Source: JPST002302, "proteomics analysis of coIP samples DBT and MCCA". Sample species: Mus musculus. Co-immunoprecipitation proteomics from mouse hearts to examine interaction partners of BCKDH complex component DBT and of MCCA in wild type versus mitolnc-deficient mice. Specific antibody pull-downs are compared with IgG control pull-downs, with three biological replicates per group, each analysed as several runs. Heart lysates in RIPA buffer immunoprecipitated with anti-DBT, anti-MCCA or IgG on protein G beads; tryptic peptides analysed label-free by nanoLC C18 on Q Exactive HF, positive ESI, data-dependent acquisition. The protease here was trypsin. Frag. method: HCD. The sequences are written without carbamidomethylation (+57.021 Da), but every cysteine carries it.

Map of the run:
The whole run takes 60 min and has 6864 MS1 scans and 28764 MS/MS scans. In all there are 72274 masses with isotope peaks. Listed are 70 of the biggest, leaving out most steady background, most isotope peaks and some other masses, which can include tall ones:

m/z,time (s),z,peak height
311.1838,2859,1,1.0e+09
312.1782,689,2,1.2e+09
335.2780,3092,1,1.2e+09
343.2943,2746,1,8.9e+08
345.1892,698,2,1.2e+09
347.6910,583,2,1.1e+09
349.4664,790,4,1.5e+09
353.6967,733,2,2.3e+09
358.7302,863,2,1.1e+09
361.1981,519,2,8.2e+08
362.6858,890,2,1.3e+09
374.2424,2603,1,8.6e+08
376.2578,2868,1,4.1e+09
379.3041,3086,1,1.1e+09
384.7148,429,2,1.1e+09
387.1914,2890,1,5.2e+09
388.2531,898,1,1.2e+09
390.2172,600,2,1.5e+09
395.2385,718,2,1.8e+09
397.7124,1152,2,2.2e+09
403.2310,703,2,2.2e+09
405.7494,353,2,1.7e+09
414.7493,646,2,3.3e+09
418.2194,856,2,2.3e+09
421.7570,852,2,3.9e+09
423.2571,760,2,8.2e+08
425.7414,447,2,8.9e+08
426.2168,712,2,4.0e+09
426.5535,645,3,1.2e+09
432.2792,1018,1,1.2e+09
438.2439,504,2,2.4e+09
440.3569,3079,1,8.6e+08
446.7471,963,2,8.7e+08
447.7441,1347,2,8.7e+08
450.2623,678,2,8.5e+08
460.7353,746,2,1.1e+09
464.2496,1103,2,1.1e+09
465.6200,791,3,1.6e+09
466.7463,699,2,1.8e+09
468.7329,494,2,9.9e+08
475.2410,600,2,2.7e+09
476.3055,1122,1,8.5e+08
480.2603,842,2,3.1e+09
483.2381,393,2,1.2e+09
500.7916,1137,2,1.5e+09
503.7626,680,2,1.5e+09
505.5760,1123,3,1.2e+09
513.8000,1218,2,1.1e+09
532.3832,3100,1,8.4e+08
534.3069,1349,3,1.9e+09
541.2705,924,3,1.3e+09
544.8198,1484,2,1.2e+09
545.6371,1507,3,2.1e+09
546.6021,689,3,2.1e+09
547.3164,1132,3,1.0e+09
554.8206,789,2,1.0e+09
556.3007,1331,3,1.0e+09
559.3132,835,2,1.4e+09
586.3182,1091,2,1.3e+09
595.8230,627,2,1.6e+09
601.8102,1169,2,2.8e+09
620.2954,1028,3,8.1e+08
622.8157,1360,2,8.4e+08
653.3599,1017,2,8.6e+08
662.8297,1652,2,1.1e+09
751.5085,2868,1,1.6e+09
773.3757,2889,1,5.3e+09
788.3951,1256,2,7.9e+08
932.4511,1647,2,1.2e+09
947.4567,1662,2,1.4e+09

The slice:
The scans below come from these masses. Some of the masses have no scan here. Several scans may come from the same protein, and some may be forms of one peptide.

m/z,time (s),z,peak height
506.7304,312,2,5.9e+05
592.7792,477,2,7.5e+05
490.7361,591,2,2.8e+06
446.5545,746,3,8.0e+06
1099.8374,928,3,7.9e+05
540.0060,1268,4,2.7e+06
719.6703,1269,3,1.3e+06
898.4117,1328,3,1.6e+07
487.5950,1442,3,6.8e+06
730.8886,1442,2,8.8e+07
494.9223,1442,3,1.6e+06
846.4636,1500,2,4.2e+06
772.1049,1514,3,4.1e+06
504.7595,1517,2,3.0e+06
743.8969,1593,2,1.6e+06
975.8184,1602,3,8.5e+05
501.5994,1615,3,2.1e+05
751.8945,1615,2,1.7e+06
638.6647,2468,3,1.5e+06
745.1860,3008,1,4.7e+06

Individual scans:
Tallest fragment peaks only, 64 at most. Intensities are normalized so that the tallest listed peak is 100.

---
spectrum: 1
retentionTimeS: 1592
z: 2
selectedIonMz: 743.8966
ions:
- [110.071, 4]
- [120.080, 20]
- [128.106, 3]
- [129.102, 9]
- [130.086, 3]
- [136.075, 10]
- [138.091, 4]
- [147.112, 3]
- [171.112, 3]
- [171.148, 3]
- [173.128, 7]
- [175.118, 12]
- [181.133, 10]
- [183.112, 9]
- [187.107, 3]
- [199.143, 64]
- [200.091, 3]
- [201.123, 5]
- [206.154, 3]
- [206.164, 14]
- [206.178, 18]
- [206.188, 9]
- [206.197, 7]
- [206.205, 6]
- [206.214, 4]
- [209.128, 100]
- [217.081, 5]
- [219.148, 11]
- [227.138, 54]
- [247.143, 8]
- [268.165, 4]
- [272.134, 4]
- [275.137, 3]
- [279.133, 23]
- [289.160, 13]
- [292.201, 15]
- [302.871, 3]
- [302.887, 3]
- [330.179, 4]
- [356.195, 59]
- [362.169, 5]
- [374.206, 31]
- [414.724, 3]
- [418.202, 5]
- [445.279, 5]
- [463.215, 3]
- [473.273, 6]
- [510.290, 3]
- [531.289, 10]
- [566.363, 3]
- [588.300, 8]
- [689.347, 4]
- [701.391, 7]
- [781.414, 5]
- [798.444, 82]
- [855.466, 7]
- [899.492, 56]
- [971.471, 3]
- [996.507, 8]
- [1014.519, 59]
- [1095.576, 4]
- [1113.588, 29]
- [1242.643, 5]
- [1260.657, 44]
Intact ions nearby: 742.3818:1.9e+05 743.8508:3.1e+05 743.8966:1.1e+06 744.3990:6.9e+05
Fragment matches: 175.118 [y1], 289.160 [y2], 418.202 [y3], 531.289 [y4], 701.391 [y6], 798.444 [y7], 899.492 [y8], 1014.519 [y9], 1113.588 [y10], 1260.657 [y11], 227.138 [b2], 374.206 [b3], 473.273 [b4], 588.300 [b5], 689.347 [b6], 272.134 [y2-NH3], 781.414 [y7-NH3], 996.507 [y9-H2O], 1095.576 [y10-H2O], 1242.643 [y11-H2O], 209.128 [b2-H2O], 356.195 [b3-H2O], 199.143 [a2], 445.279 [a4], 171.112 [int. GI], 217.081 [int. DT], 219.148 [int. FV-CO], 247.143 [int. FV], 268.165 [int. PGI], 362.169 [int. FVD], 463.215 [int. TFVD], 510.290 [int. PGIIE], 120.080 [Imm-F]
Sequences that fit:
#1 (+26)-VTFVDTPGIIENR | 85%
From: Sarcalumenin (Srl, Q7TQ48)

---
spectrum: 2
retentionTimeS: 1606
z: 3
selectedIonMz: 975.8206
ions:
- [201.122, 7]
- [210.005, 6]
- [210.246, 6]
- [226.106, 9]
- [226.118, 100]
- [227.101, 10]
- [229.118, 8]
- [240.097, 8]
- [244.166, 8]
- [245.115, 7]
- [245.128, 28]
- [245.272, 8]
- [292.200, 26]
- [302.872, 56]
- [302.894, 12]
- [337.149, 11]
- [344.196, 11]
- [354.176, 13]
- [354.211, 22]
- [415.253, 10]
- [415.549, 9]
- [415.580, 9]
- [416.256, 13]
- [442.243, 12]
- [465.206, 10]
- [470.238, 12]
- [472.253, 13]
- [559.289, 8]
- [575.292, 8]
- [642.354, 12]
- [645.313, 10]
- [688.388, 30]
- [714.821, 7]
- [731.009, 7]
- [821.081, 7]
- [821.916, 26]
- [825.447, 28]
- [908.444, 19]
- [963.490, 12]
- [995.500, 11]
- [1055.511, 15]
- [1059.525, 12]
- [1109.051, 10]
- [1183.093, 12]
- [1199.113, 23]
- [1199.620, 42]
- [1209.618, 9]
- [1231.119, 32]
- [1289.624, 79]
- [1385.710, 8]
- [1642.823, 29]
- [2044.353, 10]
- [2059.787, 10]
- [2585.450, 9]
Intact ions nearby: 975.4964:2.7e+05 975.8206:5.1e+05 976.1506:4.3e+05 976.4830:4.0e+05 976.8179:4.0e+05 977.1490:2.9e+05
Fragment matches: 908.444 [y8], 1055.511 [y9], 1289.624 [y11], 645.313 [y11(2+)], 1642.823 [y14], 821.916 [y14(2+)], 995.500 [y17(2+)], 1059.525 [y18(2+)], 1109.051 [y19(2+)], 1231.119 [y21(2+)], 354.176 [b3], 465.206 [b4], 963.490 [y17-CH4SO(2+)], 1199.113 [y21-CH4SO(2+)], 240.097 [b2-NH3], 337.149 [b3-NH3], 344.196 [int. PFV], 354.211 [int. PQK], 472.253 [int. PFVQ], 559.289 [int. PFVQS], 1199.620 [y21-CH4SO(2+) isotope]
Sequences that fit:
#1 QQPQ(-nh3)PFVQSM(ox)LPQKPHFGAVEETFR | 20%
#2 Q(-nh3)QPQPFVQSM(ox)LPQKPHFGAVEETFR | 10%
#3 QQ(-nh3)PQPFVQSM(ox)LPQKPHFGAVEETFR | 10%
The doubt is over which residue is modified.
From: Hydroxysteroid dehydrogenase-like protein 2 (Hsdl2, Q2TPA8), if the peptide is right

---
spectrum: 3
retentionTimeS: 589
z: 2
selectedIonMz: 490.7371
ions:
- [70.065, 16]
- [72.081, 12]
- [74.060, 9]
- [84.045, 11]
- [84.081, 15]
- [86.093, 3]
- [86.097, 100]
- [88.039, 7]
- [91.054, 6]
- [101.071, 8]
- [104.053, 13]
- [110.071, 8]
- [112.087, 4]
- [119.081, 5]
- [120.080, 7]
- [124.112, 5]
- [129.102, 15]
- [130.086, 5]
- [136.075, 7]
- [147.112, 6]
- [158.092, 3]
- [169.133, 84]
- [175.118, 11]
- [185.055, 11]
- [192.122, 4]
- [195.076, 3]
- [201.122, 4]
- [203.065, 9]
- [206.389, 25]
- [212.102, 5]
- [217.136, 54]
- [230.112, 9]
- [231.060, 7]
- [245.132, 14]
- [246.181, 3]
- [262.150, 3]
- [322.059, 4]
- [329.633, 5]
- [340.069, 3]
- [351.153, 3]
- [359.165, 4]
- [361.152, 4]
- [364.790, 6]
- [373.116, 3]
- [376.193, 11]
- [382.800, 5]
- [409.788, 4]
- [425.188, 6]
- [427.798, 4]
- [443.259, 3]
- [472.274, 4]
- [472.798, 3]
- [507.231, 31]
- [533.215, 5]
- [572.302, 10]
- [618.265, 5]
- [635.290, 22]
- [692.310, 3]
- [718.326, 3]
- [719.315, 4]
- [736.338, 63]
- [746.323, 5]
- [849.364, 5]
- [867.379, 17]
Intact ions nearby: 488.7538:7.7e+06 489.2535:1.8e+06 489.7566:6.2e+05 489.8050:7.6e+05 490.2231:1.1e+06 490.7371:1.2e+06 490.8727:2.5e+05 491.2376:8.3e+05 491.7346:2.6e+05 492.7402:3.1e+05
Fragment matches: 175.118 [y1], 262.150 [y2], 376.193 [y3], 507.231 [y4], 635.290 [y5], 736.338 [y6], 867.379 [y7], 245.132 [b2], 719.315 [b6], 158.092 [y1-NH3], 359.165 [y3-NH3], 618.265 [y5-NH3], 718.326 [y6-H2O], 849.364 [y7-H2O], 425.188 [y7-H2O(2+)], 217.136 [a2], 212.102 [int. TQ-H2O], 230.112 [int. TQ], 361.152 [int. MTQ], 74.060 [Imm-T], 84.045 [Imm-Q-NH3], 86.097 [Imm-L/I], 101.071 [Imm-Q], 104.053 [Imm-M], 112.087 [Imm-R-NH3]
Sequences that fit:
#1 LMTQMNSR | 99%
From: Hydroxysteroid dehydrogenase-like protein 2 (Hsdl2, Q2TPA8)

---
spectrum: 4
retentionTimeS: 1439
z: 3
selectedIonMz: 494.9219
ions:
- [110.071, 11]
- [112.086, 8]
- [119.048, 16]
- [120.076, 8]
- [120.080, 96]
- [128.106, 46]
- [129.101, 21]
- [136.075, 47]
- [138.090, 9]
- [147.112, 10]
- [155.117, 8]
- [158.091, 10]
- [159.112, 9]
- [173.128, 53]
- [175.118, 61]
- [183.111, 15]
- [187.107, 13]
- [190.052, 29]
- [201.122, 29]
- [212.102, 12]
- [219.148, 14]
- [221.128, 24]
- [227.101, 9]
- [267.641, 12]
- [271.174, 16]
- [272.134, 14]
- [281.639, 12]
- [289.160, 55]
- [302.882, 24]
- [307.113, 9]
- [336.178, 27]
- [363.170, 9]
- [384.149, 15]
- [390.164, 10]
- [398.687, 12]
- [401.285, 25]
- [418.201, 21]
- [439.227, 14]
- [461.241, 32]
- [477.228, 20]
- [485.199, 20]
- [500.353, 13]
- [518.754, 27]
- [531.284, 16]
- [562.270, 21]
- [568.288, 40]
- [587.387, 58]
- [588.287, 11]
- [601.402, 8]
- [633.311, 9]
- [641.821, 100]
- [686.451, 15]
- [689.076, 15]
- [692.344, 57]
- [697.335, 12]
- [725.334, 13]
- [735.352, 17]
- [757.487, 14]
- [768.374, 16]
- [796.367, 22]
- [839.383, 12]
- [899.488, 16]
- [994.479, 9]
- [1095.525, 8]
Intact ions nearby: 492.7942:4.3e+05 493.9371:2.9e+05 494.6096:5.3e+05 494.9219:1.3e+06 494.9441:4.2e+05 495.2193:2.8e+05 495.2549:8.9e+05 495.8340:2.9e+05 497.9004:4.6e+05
Against scan 1, the neutral mass is about 4.03 Da lighter. Shared peaks include that scan's y1, y2, y3, y4 and y8.
Fragment matches: 175.118 [y1], 289.160 [y2], 418.201 [y3], 531.284 [y4], 899.488 [y8], 518.754 [y9(2+)], 568.288 [y10(2+)], 641.821 [y11(2+)], 692.344 [y12(2+)], 201.122 [b2], 839.383 [b8], 158.091 [y1-NH3], 272.134 [y2-NH3], 633.311 [y11-NH3(2+)], 183.111 [b2-H2O], 173.128 [a2], 384.149 [int. FVD(na)], 485.199 [int. TFVD(na)], 112.086 [Imm-R-NH3], 120.080 [Imm-F]
Sequences that fit:
#1 VTFVDTPGIIENR with a sodium ion in place of a proton (+21.982 Da) (unlocalised) | 90%
From: Sarcalumenin (Srl, Q7TQ48)

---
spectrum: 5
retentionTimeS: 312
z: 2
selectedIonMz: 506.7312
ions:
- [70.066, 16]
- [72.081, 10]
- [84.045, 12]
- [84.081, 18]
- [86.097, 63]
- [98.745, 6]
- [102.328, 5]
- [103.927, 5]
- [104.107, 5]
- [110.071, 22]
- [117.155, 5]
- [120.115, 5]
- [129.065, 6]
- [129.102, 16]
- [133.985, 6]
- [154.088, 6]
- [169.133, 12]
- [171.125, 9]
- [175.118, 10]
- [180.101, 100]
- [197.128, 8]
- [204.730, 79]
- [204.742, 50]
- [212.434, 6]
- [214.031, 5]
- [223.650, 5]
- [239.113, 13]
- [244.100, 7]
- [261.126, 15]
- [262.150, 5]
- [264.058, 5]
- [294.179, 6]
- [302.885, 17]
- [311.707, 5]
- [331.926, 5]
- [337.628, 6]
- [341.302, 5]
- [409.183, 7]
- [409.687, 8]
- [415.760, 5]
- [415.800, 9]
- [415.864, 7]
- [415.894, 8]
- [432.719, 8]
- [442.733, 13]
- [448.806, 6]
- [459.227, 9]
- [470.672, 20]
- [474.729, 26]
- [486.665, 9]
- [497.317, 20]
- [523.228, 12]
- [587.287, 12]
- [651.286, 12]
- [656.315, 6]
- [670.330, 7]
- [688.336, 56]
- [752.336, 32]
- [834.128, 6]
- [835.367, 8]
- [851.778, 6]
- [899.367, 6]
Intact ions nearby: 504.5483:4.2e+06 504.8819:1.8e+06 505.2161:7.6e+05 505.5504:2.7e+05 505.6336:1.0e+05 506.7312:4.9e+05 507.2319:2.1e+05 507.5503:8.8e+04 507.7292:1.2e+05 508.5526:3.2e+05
Against scan 3, this peptide measures about 31.99 Da heavier. The peaks in common include scan 3's y1 and y2. Moved by the same mass: that scan's y7 to 899.367.
Fragment matches: 175.118 [y1], 262.150 [y2], 523.228 [y4], 651.286 [y5], 752.336 [y6], 899.367 [y7], 261.126 [b2], 459.227 [y4-CH4SO], 587.287 [y5-CH4SO], 688.336 [y6-CH4SO], 835.367 [y7-CH4SO], 197.128 [b2-CH4SO], 474.729 [parent-CH4SO(2+)], 84.045 [Imm-Q-NH3], 86.097 [Imm-L/I]
Sequences that fit:
#1 LM(ox)TQM(ox)NSR | 99%
From: Hydroxysteroid dehydrogenase-like protein 2 (Hsdl2, Q2TPA8)

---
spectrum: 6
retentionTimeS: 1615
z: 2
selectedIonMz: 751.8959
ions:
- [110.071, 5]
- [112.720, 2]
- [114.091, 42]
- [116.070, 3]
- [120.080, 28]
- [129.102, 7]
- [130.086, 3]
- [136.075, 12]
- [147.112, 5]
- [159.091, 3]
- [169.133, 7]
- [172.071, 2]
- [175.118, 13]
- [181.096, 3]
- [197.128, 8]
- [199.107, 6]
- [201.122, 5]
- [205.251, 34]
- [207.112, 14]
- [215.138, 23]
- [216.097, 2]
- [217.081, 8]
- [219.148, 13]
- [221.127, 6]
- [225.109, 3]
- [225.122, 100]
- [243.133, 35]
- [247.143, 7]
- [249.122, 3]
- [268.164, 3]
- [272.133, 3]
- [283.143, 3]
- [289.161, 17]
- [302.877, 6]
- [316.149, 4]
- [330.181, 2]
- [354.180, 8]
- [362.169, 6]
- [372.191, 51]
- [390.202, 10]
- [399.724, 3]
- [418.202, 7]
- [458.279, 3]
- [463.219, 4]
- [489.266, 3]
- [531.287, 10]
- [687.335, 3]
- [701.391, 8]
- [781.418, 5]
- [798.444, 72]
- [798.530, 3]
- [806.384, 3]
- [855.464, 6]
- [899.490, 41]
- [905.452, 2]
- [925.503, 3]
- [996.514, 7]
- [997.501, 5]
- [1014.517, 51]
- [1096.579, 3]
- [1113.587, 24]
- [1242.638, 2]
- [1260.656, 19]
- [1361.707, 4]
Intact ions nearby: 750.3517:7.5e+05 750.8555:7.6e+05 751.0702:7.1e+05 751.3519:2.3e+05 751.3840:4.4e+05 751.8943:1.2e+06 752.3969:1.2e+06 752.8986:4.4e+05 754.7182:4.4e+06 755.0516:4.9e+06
Compared with scan 1, this peptide measures about 16.00 Da heavier. Shared peaks include scan 1's y3, y4, y6, y7, y8, y9, y10 and y11. Moved by the same mass: that scan's b2 to 243.133, b3 to 390.202, b4 to 489.266.
Fragment matches: 175.118 [y1], 289.161 [y2], 418.202 [y3], 531.287 [y4], 701.391 [y6], 798.444 [y7], 399.724 [y7(2+)], 899.490 [y8], 1014.517 [y9], 1113.587 [y10], 1260.656 [y11], 1361.707 [y12], 243.133 [b2], 390.202 [b3], 489.266 [b4], 272.133 [y2-NH3], 781.418 [y7-NH3], 996.514 [y9-H2O], 1242.638 [y11-H2O], 225.122 [b2-H2O], 372.191 [b3-H2O], 687.335 [b6-H2O], 114.091 [a1], 215.138 [a2], 181.096 [int. TP-H2O], 199.107 [int. TP], 217.081 [int. DT], 219.148 [int. FV-CO], 221.127 [int. TF-CO], 247.143 [int. FV], 249.122 [int. TF], 268.164 [int. PGI], 316.149 [int. VDT], 362.169 [int. FVD], 463.219 [int. TFVD], 120.080 [Imm-F]
Sequences that fit:
#1 (ac)-VTFVDTPGIIENR | 85%
From: Sarcalumenin (Srl, Q7TQ48)

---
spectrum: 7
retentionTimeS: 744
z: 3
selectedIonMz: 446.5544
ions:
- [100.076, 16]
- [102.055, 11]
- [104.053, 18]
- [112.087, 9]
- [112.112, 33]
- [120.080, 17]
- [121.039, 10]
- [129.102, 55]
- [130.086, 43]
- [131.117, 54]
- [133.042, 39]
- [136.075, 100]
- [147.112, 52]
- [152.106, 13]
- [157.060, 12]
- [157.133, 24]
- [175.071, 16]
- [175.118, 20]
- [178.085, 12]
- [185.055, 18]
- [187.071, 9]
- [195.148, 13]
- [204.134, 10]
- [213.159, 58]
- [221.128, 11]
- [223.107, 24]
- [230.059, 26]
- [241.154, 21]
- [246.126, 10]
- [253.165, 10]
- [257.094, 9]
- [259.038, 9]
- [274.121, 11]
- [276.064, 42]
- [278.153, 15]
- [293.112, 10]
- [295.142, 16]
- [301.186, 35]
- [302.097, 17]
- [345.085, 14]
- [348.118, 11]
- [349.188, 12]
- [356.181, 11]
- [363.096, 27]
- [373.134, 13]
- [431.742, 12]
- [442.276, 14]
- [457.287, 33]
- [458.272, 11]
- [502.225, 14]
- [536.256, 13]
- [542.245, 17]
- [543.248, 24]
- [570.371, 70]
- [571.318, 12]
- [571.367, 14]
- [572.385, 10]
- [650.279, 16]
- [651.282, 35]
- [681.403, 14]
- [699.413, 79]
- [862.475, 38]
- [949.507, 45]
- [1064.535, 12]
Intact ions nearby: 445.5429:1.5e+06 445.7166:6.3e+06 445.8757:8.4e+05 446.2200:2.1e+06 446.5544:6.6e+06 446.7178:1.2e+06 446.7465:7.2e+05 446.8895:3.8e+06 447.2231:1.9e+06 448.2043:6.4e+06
Fragment matches: 147.112 [y1], 204.134 [y2], 301.186 [y3], 457.287 [y4], 570.371 [y5], 699.413 [y6], 862.475 [y7], 431.742 [y7(2+)], 949.507 [y8], 1064.535 [y9], 274.121 [b2], 129.102 [y1-H2O], 130.086 [y1-NH3], 681.403 [y6-H2O], 246.126 [a2], 345.085 [int. CDS-H2O], 363.096 [int. CDS], 102.055 [Imm-E], 112.087 [Imm-R-NH3], 133.042 [Imm-C(cam)], 136.075 [Imm-Y]
Sequences that fit:
#1 LCDSYEIRPGK | 99%
From: Heterogeneous nuclear ribonucleoprotein Q (Hnrnpr, Q8VHM5)

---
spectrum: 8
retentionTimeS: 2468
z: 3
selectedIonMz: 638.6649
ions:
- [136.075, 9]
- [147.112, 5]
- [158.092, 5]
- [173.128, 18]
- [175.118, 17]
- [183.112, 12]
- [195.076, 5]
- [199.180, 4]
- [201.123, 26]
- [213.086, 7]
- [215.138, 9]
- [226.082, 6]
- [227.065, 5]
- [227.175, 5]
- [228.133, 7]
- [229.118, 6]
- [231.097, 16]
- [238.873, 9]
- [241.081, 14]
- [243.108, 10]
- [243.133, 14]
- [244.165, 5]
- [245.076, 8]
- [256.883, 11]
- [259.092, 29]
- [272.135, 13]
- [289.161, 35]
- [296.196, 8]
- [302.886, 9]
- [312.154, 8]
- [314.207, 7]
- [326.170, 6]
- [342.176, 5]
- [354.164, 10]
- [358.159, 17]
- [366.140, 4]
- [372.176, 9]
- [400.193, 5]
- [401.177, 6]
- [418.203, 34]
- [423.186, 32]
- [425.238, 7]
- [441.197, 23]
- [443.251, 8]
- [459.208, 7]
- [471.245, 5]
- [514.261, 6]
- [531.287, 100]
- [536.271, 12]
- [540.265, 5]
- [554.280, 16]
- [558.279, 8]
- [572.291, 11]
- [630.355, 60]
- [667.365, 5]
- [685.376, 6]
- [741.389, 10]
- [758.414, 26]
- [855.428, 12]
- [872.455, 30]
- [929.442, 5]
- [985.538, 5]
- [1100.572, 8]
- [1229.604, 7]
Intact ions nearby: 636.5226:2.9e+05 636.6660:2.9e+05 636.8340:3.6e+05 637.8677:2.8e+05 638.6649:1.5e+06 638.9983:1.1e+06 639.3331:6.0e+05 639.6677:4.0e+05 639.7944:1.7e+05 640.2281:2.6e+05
Fragment matches: 175.118 [y1], 289.161 [y2], 418.203 [y3], 531.287 [y4], 630.355 [y5], 758.414 [y6], 872.455 [y7], 985.538 [y8], 1100.572 [y9], 1229.604 [y10], 259.092 [b2], 372.176 [b3], 459.208 [b4], 572.291 [b5], 685.376 [b6], 929.442 [b8], 158.092 [y1-NH3], 272.135 [y2-NH3], 400.193 [y3-H2O], 401.177 [y3-NH3], 514.261 [y4-NH3], 741.389 [y6-NH3], 855.428 [y7-NH3], 241.081 [b2-H2O], 354.164 [b3-H2O], 441.197 [b4-H2O], 554.280 [b5-H2O], 667.365 [b6-H2O], 231.097 [a2], 173.128 [int. IS-CO], 183.112 [int. IS-H2O], 199.180 [int. LL-CO], 201.123 [int. IS], 215.138 [int. EI-CO], 227.065 [int. ED-H2O], 227.175 [int. LL], 228.133 [int. LN], 229.118 [int. DL], 243.108 [int. NQ], 243.133 [int. EI], 245.076 [int. ED], 296.196 [int. ISL-H2O], 314.207 [int. ISL], 342.176 [int. NQV], 358.159 [int. LED], 443.251 [int. EISL], 471.245 [int. LLED]
Sequences that fit:
#1 EEISLLEDLNQVIENR | 99%
From: Sarcalumenin (Srl, Q7TQ48)

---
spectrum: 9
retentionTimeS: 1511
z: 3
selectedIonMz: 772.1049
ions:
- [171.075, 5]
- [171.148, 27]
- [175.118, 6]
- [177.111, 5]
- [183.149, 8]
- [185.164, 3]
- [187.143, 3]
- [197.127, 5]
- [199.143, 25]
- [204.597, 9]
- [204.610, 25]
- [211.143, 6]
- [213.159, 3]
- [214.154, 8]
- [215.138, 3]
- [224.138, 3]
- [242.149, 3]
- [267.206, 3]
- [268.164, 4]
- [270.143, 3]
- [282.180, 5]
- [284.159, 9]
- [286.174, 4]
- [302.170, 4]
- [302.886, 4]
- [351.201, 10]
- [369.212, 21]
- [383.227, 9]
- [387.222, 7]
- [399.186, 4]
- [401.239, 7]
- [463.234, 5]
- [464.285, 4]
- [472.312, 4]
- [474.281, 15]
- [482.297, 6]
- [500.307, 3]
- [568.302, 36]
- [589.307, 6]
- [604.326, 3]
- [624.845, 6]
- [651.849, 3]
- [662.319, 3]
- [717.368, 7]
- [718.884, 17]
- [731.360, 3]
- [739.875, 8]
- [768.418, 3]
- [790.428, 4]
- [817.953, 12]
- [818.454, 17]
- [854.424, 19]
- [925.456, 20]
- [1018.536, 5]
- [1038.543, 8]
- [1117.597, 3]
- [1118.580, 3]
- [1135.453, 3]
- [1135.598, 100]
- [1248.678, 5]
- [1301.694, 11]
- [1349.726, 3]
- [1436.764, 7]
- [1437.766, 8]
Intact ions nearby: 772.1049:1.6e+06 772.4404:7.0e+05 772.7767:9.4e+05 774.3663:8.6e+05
Fragment matches: nothing assigned
Sequences that fit: no confident match

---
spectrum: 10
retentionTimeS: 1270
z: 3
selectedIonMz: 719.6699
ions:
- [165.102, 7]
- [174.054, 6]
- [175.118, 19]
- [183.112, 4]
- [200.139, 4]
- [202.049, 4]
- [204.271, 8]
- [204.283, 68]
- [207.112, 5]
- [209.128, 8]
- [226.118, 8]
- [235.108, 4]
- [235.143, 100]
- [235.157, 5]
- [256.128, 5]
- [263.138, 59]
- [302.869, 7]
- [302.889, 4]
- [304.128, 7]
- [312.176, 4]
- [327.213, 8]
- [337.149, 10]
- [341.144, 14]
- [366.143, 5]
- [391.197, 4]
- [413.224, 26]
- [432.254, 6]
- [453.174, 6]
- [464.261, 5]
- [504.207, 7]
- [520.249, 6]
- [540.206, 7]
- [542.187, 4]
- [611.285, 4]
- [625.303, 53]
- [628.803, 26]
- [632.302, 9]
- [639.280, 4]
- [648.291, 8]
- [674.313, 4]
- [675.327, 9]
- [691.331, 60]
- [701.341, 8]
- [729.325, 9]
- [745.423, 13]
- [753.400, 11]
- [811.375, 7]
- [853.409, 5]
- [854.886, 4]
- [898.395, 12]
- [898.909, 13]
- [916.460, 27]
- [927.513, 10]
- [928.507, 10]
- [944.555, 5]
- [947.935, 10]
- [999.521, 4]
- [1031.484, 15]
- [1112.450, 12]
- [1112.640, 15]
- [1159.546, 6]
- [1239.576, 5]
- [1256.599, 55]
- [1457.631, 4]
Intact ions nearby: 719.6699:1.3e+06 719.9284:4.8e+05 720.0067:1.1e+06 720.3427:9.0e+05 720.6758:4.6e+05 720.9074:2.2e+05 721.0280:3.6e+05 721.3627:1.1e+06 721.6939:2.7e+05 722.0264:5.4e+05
Fragment matches: 175.118 [y1], 312.176 [y2], 413.224 [y3], 625.303 [y5], 753.400 [y6], 916.460 [y7], 1031.484 [y8], 1159.546 [y9], 1256.599 [y10], 628.803 [y10(2+)], 811.375 [y12(2+)], 854.886 [y13(2+)], 898.395 [y14(2+)], 947.935 [y15(2+)], 263.138 [b2], 1239.576 [y10-NH3], 1457.631 [y11-NH3], 729.325 [y11-NH3(2+)], 235.143 [a2], 207.112 [int. SF-CO], 226.118 [int. PQ], 235.108 [int. SF], 341.144 [int. PQD], 366.143 [int. FW(diox)], 453.174 [int. SFW(diox)], 504.207 [int. PQDY], 540.206 [int. SSFW(diox)], 632.302 [int. PQDYK]
Sequences that fit:
#1 VYVSSFW(diox)PQDYKPDTHR | 90%
From: Sarcalumenin (Srl, Q7TQ48)

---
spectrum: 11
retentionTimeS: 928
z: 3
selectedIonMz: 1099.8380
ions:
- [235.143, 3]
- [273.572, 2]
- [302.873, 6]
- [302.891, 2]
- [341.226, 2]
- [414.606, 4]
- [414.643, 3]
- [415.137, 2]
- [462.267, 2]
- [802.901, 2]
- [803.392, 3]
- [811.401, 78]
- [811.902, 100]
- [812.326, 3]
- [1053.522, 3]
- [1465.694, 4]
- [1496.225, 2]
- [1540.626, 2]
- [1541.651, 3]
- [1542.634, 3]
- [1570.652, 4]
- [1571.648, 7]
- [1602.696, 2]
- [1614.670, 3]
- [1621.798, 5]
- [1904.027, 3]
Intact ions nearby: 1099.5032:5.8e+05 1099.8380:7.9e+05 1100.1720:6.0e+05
Fragment matches: nothing assigned
Sequences that fit: no confident match

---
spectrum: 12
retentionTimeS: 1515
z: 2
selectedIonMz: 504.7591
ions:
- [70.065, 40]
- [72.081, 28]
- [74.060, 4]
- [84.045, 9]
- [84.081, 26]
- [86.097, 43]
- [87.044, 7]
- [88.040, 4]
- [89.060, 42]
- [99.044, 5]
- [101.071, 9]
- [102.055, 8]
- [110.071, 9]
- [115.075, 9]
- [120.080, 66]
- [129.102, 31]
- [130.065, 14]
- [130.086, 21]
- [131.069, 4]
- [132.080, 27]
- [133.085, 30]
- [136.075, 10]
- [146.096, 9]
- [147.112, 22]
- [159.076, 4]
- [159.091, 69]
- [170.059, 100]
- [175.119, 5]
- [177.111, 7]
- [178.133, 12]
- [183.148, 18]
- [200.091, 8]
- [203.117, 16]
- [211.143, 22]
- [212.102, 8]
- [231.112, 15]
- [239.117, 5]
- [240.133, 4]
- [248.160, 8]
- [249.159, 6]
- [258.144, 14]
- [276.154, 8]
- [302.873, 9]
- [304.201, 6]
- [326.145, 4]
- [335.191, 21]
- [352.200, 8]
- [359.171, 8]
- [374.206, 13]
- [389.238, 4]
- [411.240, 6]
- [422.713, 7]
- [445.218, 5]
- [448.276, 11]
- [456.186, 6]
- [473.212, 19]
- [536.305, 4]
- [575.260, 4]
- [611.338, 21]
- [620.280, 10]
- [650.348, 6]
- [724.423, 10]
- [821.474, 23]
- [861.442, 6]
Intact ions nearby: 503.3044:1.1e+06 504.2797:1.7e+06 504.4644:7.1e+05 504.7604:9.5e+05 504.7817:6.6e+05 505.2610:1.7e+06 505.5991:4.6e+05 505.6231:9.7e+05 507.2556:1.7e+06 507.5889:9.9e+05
Fragment matches: 147.112 [y1], 276.154 [y2], 389.238 [y3], 536.305 [y4], 650.348 [y5], 231.112 [b2], 359.171 [b3], 473.212 [b4], 620.280 [b5], 129.102 [y1-H2O], 130.086 [y1-NH3], 258.144 [y2-H2O], 456.186 [b4-NH3], 146.096 [a1], 203.117 [a2], 445.218 [a4], 84.045 [Imm-E-H2O], 84.081 [Imm-K-NH3], 86.097 [Imm-L/I], 101.071 [Imm-Q], 102.055 [Imm-E], 120.080 [Imm-F]
Sequences that fit:
#1 (+26)-FGQNFLEK | 70%
From: Sarcalumenin (Srl, Q7TQ48), if the peptide is right

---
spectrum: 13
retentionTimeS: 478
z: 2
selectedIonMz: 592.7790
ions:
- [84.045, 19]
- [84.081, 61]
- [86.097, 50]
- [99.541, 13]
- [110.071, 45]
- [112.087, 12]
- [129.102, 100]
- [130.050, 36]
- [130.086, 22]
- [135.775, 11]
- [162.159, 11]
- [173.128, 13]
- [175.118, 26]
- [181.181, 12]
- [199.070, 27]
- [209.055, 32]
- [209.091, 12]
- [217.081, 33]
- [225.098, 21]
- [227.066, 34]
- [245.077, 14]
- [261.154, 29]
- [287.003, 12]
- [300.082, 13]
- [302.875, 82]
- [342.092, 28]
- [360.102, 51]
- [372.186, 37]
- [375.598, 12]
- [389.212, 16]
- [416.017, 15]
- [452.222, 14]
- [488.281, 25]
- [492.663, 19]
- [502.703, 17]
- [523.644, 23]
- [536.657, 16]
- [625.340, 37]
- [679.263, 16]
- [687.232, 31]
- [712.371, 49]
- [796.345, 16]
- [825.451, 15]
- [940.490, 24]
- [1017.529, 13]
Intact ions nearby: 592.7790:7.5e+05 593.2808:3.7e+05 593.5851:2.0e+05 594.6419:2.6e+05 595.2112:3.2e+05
Fragment matches: 261.154 [y2], 389.212 [y3], 488.281 [y4], 625.340 [y5], 712.371 [y6], 825.451 [y7], 940.490 [y8], 245.077 [b2], 360.102 [b3], 796.345 [b7], 129.102 [y1-H2O], 130.086 [y1-NH3], 372.186 [y3-NH3], 227.066 [b2-H2O], 342.092 [b3-H2O], 679.263 [b6-H2O], 217.081 [a2], 225.098 [int. SH], 452.222 [int. SHVQ], 84.045 [Imm-E-H2O], 84.081 [Imm-K-NH3], 86.097 [Imm-L/I], 110.071 [Imm-H]
Sequences that fit:
#1 ES(fo)DLSHVQNK | 60%
#2 (fo)-ESDLSHVQNK | 25%
The doubt is over which residue is modified.
From: Heterogeneous nuclear ribonucleoprotein Q (Hnrnpr, Q8VHM5)

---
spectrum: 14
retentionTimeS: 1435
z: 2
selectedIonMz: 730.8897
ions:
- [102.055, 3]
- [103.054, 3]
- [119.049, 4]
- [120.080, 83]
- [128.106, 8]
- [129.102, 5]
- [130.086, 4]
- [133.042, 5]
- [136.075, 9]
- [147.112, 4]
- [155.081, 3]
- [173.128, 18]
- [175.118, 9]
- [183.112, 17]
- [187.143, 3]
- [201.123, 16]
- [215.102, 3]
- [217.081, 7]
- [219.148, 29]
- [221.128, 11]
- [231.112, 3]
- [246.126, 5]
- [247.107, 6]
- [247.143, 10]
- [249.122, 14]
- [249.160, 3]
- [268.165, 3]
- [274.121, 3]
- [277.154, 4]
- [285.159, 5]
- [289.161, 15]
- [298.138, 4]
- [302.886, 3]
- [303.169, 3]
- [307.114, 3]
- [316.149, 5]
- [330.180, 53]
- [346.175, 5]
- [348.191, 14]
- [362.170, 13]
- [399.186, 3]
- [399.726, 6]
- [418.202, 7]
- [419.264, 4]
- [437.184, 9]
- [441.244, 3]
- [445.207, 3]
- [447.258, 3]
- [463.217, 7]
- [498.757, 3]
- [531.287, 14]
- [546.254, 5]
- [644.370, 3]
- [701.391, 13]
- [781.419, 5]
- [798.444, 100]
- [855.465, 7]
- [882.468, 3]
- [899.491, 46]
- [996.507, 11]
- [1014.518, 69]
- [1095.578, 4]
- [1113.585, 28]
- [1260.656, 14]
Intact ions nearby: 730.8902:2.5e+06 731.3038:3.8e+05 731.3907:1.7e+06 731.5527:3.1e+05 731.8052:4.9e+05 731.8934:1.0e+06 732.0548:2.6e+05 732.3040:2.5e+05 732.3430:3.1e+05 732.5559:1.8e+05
Relative to scan 4, the neutral mass is about 21.98 Da lighter. Shared peaks include scan 4's b2, y1, y2, y3, y4 and y8.
Fragment matches: 175.118 [y1], 289.161 [y2], 418.202 [y3], 531.287 [y4], 644.370 [y5], 701.391 [y6], 798.444 [y7], 399.726 [y7(2+)], 899.491 [y8], 1014.518 [y9], 1113.585 [y10], 1260.656 [y11], 201.123 [b2], 348.191 [b3], 447.258 [b4], 781.419 [y7-NH3], 882.468 [y8-NH3], 441.244 [y8-H2O(2+)], 996.507 [y9-H2O], 498.757 [y9-H2O(2+)], 1095.578 [y10-H2O], 183.112 [b2-H2O], 330.180 [b3-H2O], 173.128 [a2], 419.264 [a4], 155.081 [int. PG], 215.102 [int. VD], 217.081 [int. DT], 219.148 [int. FV-CO], 221.128 [int. TF-CO], 231.112 [int. TF-H2O], 247.143 [int. FV], 249.122 [int. TF], 268.165 [int. PGI], 298.138 [int. VDT-H2O], 316.149 [int. VDT], 362.170 [int. FVD], 463.217 [int. TFVD], 102.055 [Imm-E], 120.080 [Imm-F]
Sequences that fit:
#1 VTFVDTPGIIENR | 99%
From: Sarcalumenin (Srl, Q7TQ48)

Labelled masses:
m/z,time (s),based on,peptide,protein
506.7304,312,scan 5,LM(ox)TQM(ox)NSR,Hsdl2
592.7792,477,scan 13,ES(fo)DLSHVQNK (site uncertain),Hnrnpr
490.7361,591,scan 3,LMTQMNSR,Hsdl2
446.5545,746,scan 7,LCDSYEIRPGK,Hnrnpr
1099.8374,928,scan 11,unassigned,-
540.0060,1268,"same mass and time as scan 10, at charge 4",VYVSSFW(diox)PQDYKPDTHR,Srl
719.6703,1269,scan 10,VYVSSFW(diox)PQDYKPDTHR,Srl
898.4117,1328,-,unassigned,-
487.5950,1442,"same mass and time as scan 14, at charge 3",VTFVDTPGIIENR,Srl
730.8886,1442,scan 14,VTFVDTPGIIENR,Srl
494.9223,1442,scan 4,VTFVDTPGIIENR with a sodium ion in place of a proton (+21.982 Da); the site is not settled,Srl
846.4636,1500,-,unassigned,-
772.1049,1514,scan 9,unassigned,-
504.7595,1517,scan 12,(+26)-FGQNFLEK (uncertain),"Srl, if the peptide is right"
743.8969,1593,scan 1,(+26)-VTFVDTPGIIENR,Srl
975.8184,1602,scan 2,QQPQ(-nh3)PFVQSM(ox)LPQKPHFGAVEETFR (only a guess),"Hsdl2, if the peptide is right"
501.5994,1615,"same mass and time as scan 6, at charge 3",(ac)-VTFVDTPGIIENR,Srl
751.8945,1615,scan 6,(ac)-VTFVDTPGIIENR,Srl
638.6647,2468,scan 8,EEISLLEDLNQVIENR,Srl
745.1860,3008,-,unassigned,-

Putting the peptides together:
- Scans 1, 4, 6, 8, 10 and 14: 3 peptides of Sarcalumenin (Srl, Q7TQ48). These scans cover residues 185-197, 287-303 and 309-324 of its 472 residues. Scan 12 may belong here too.
- Scans 7 and 13: 2 peptides of Heterogeneous nuclear ribonucleoprotein Q (Hnrnpr, Q8VHM5). These scans cover residues 85-94 and 225-235 of its 632 residues.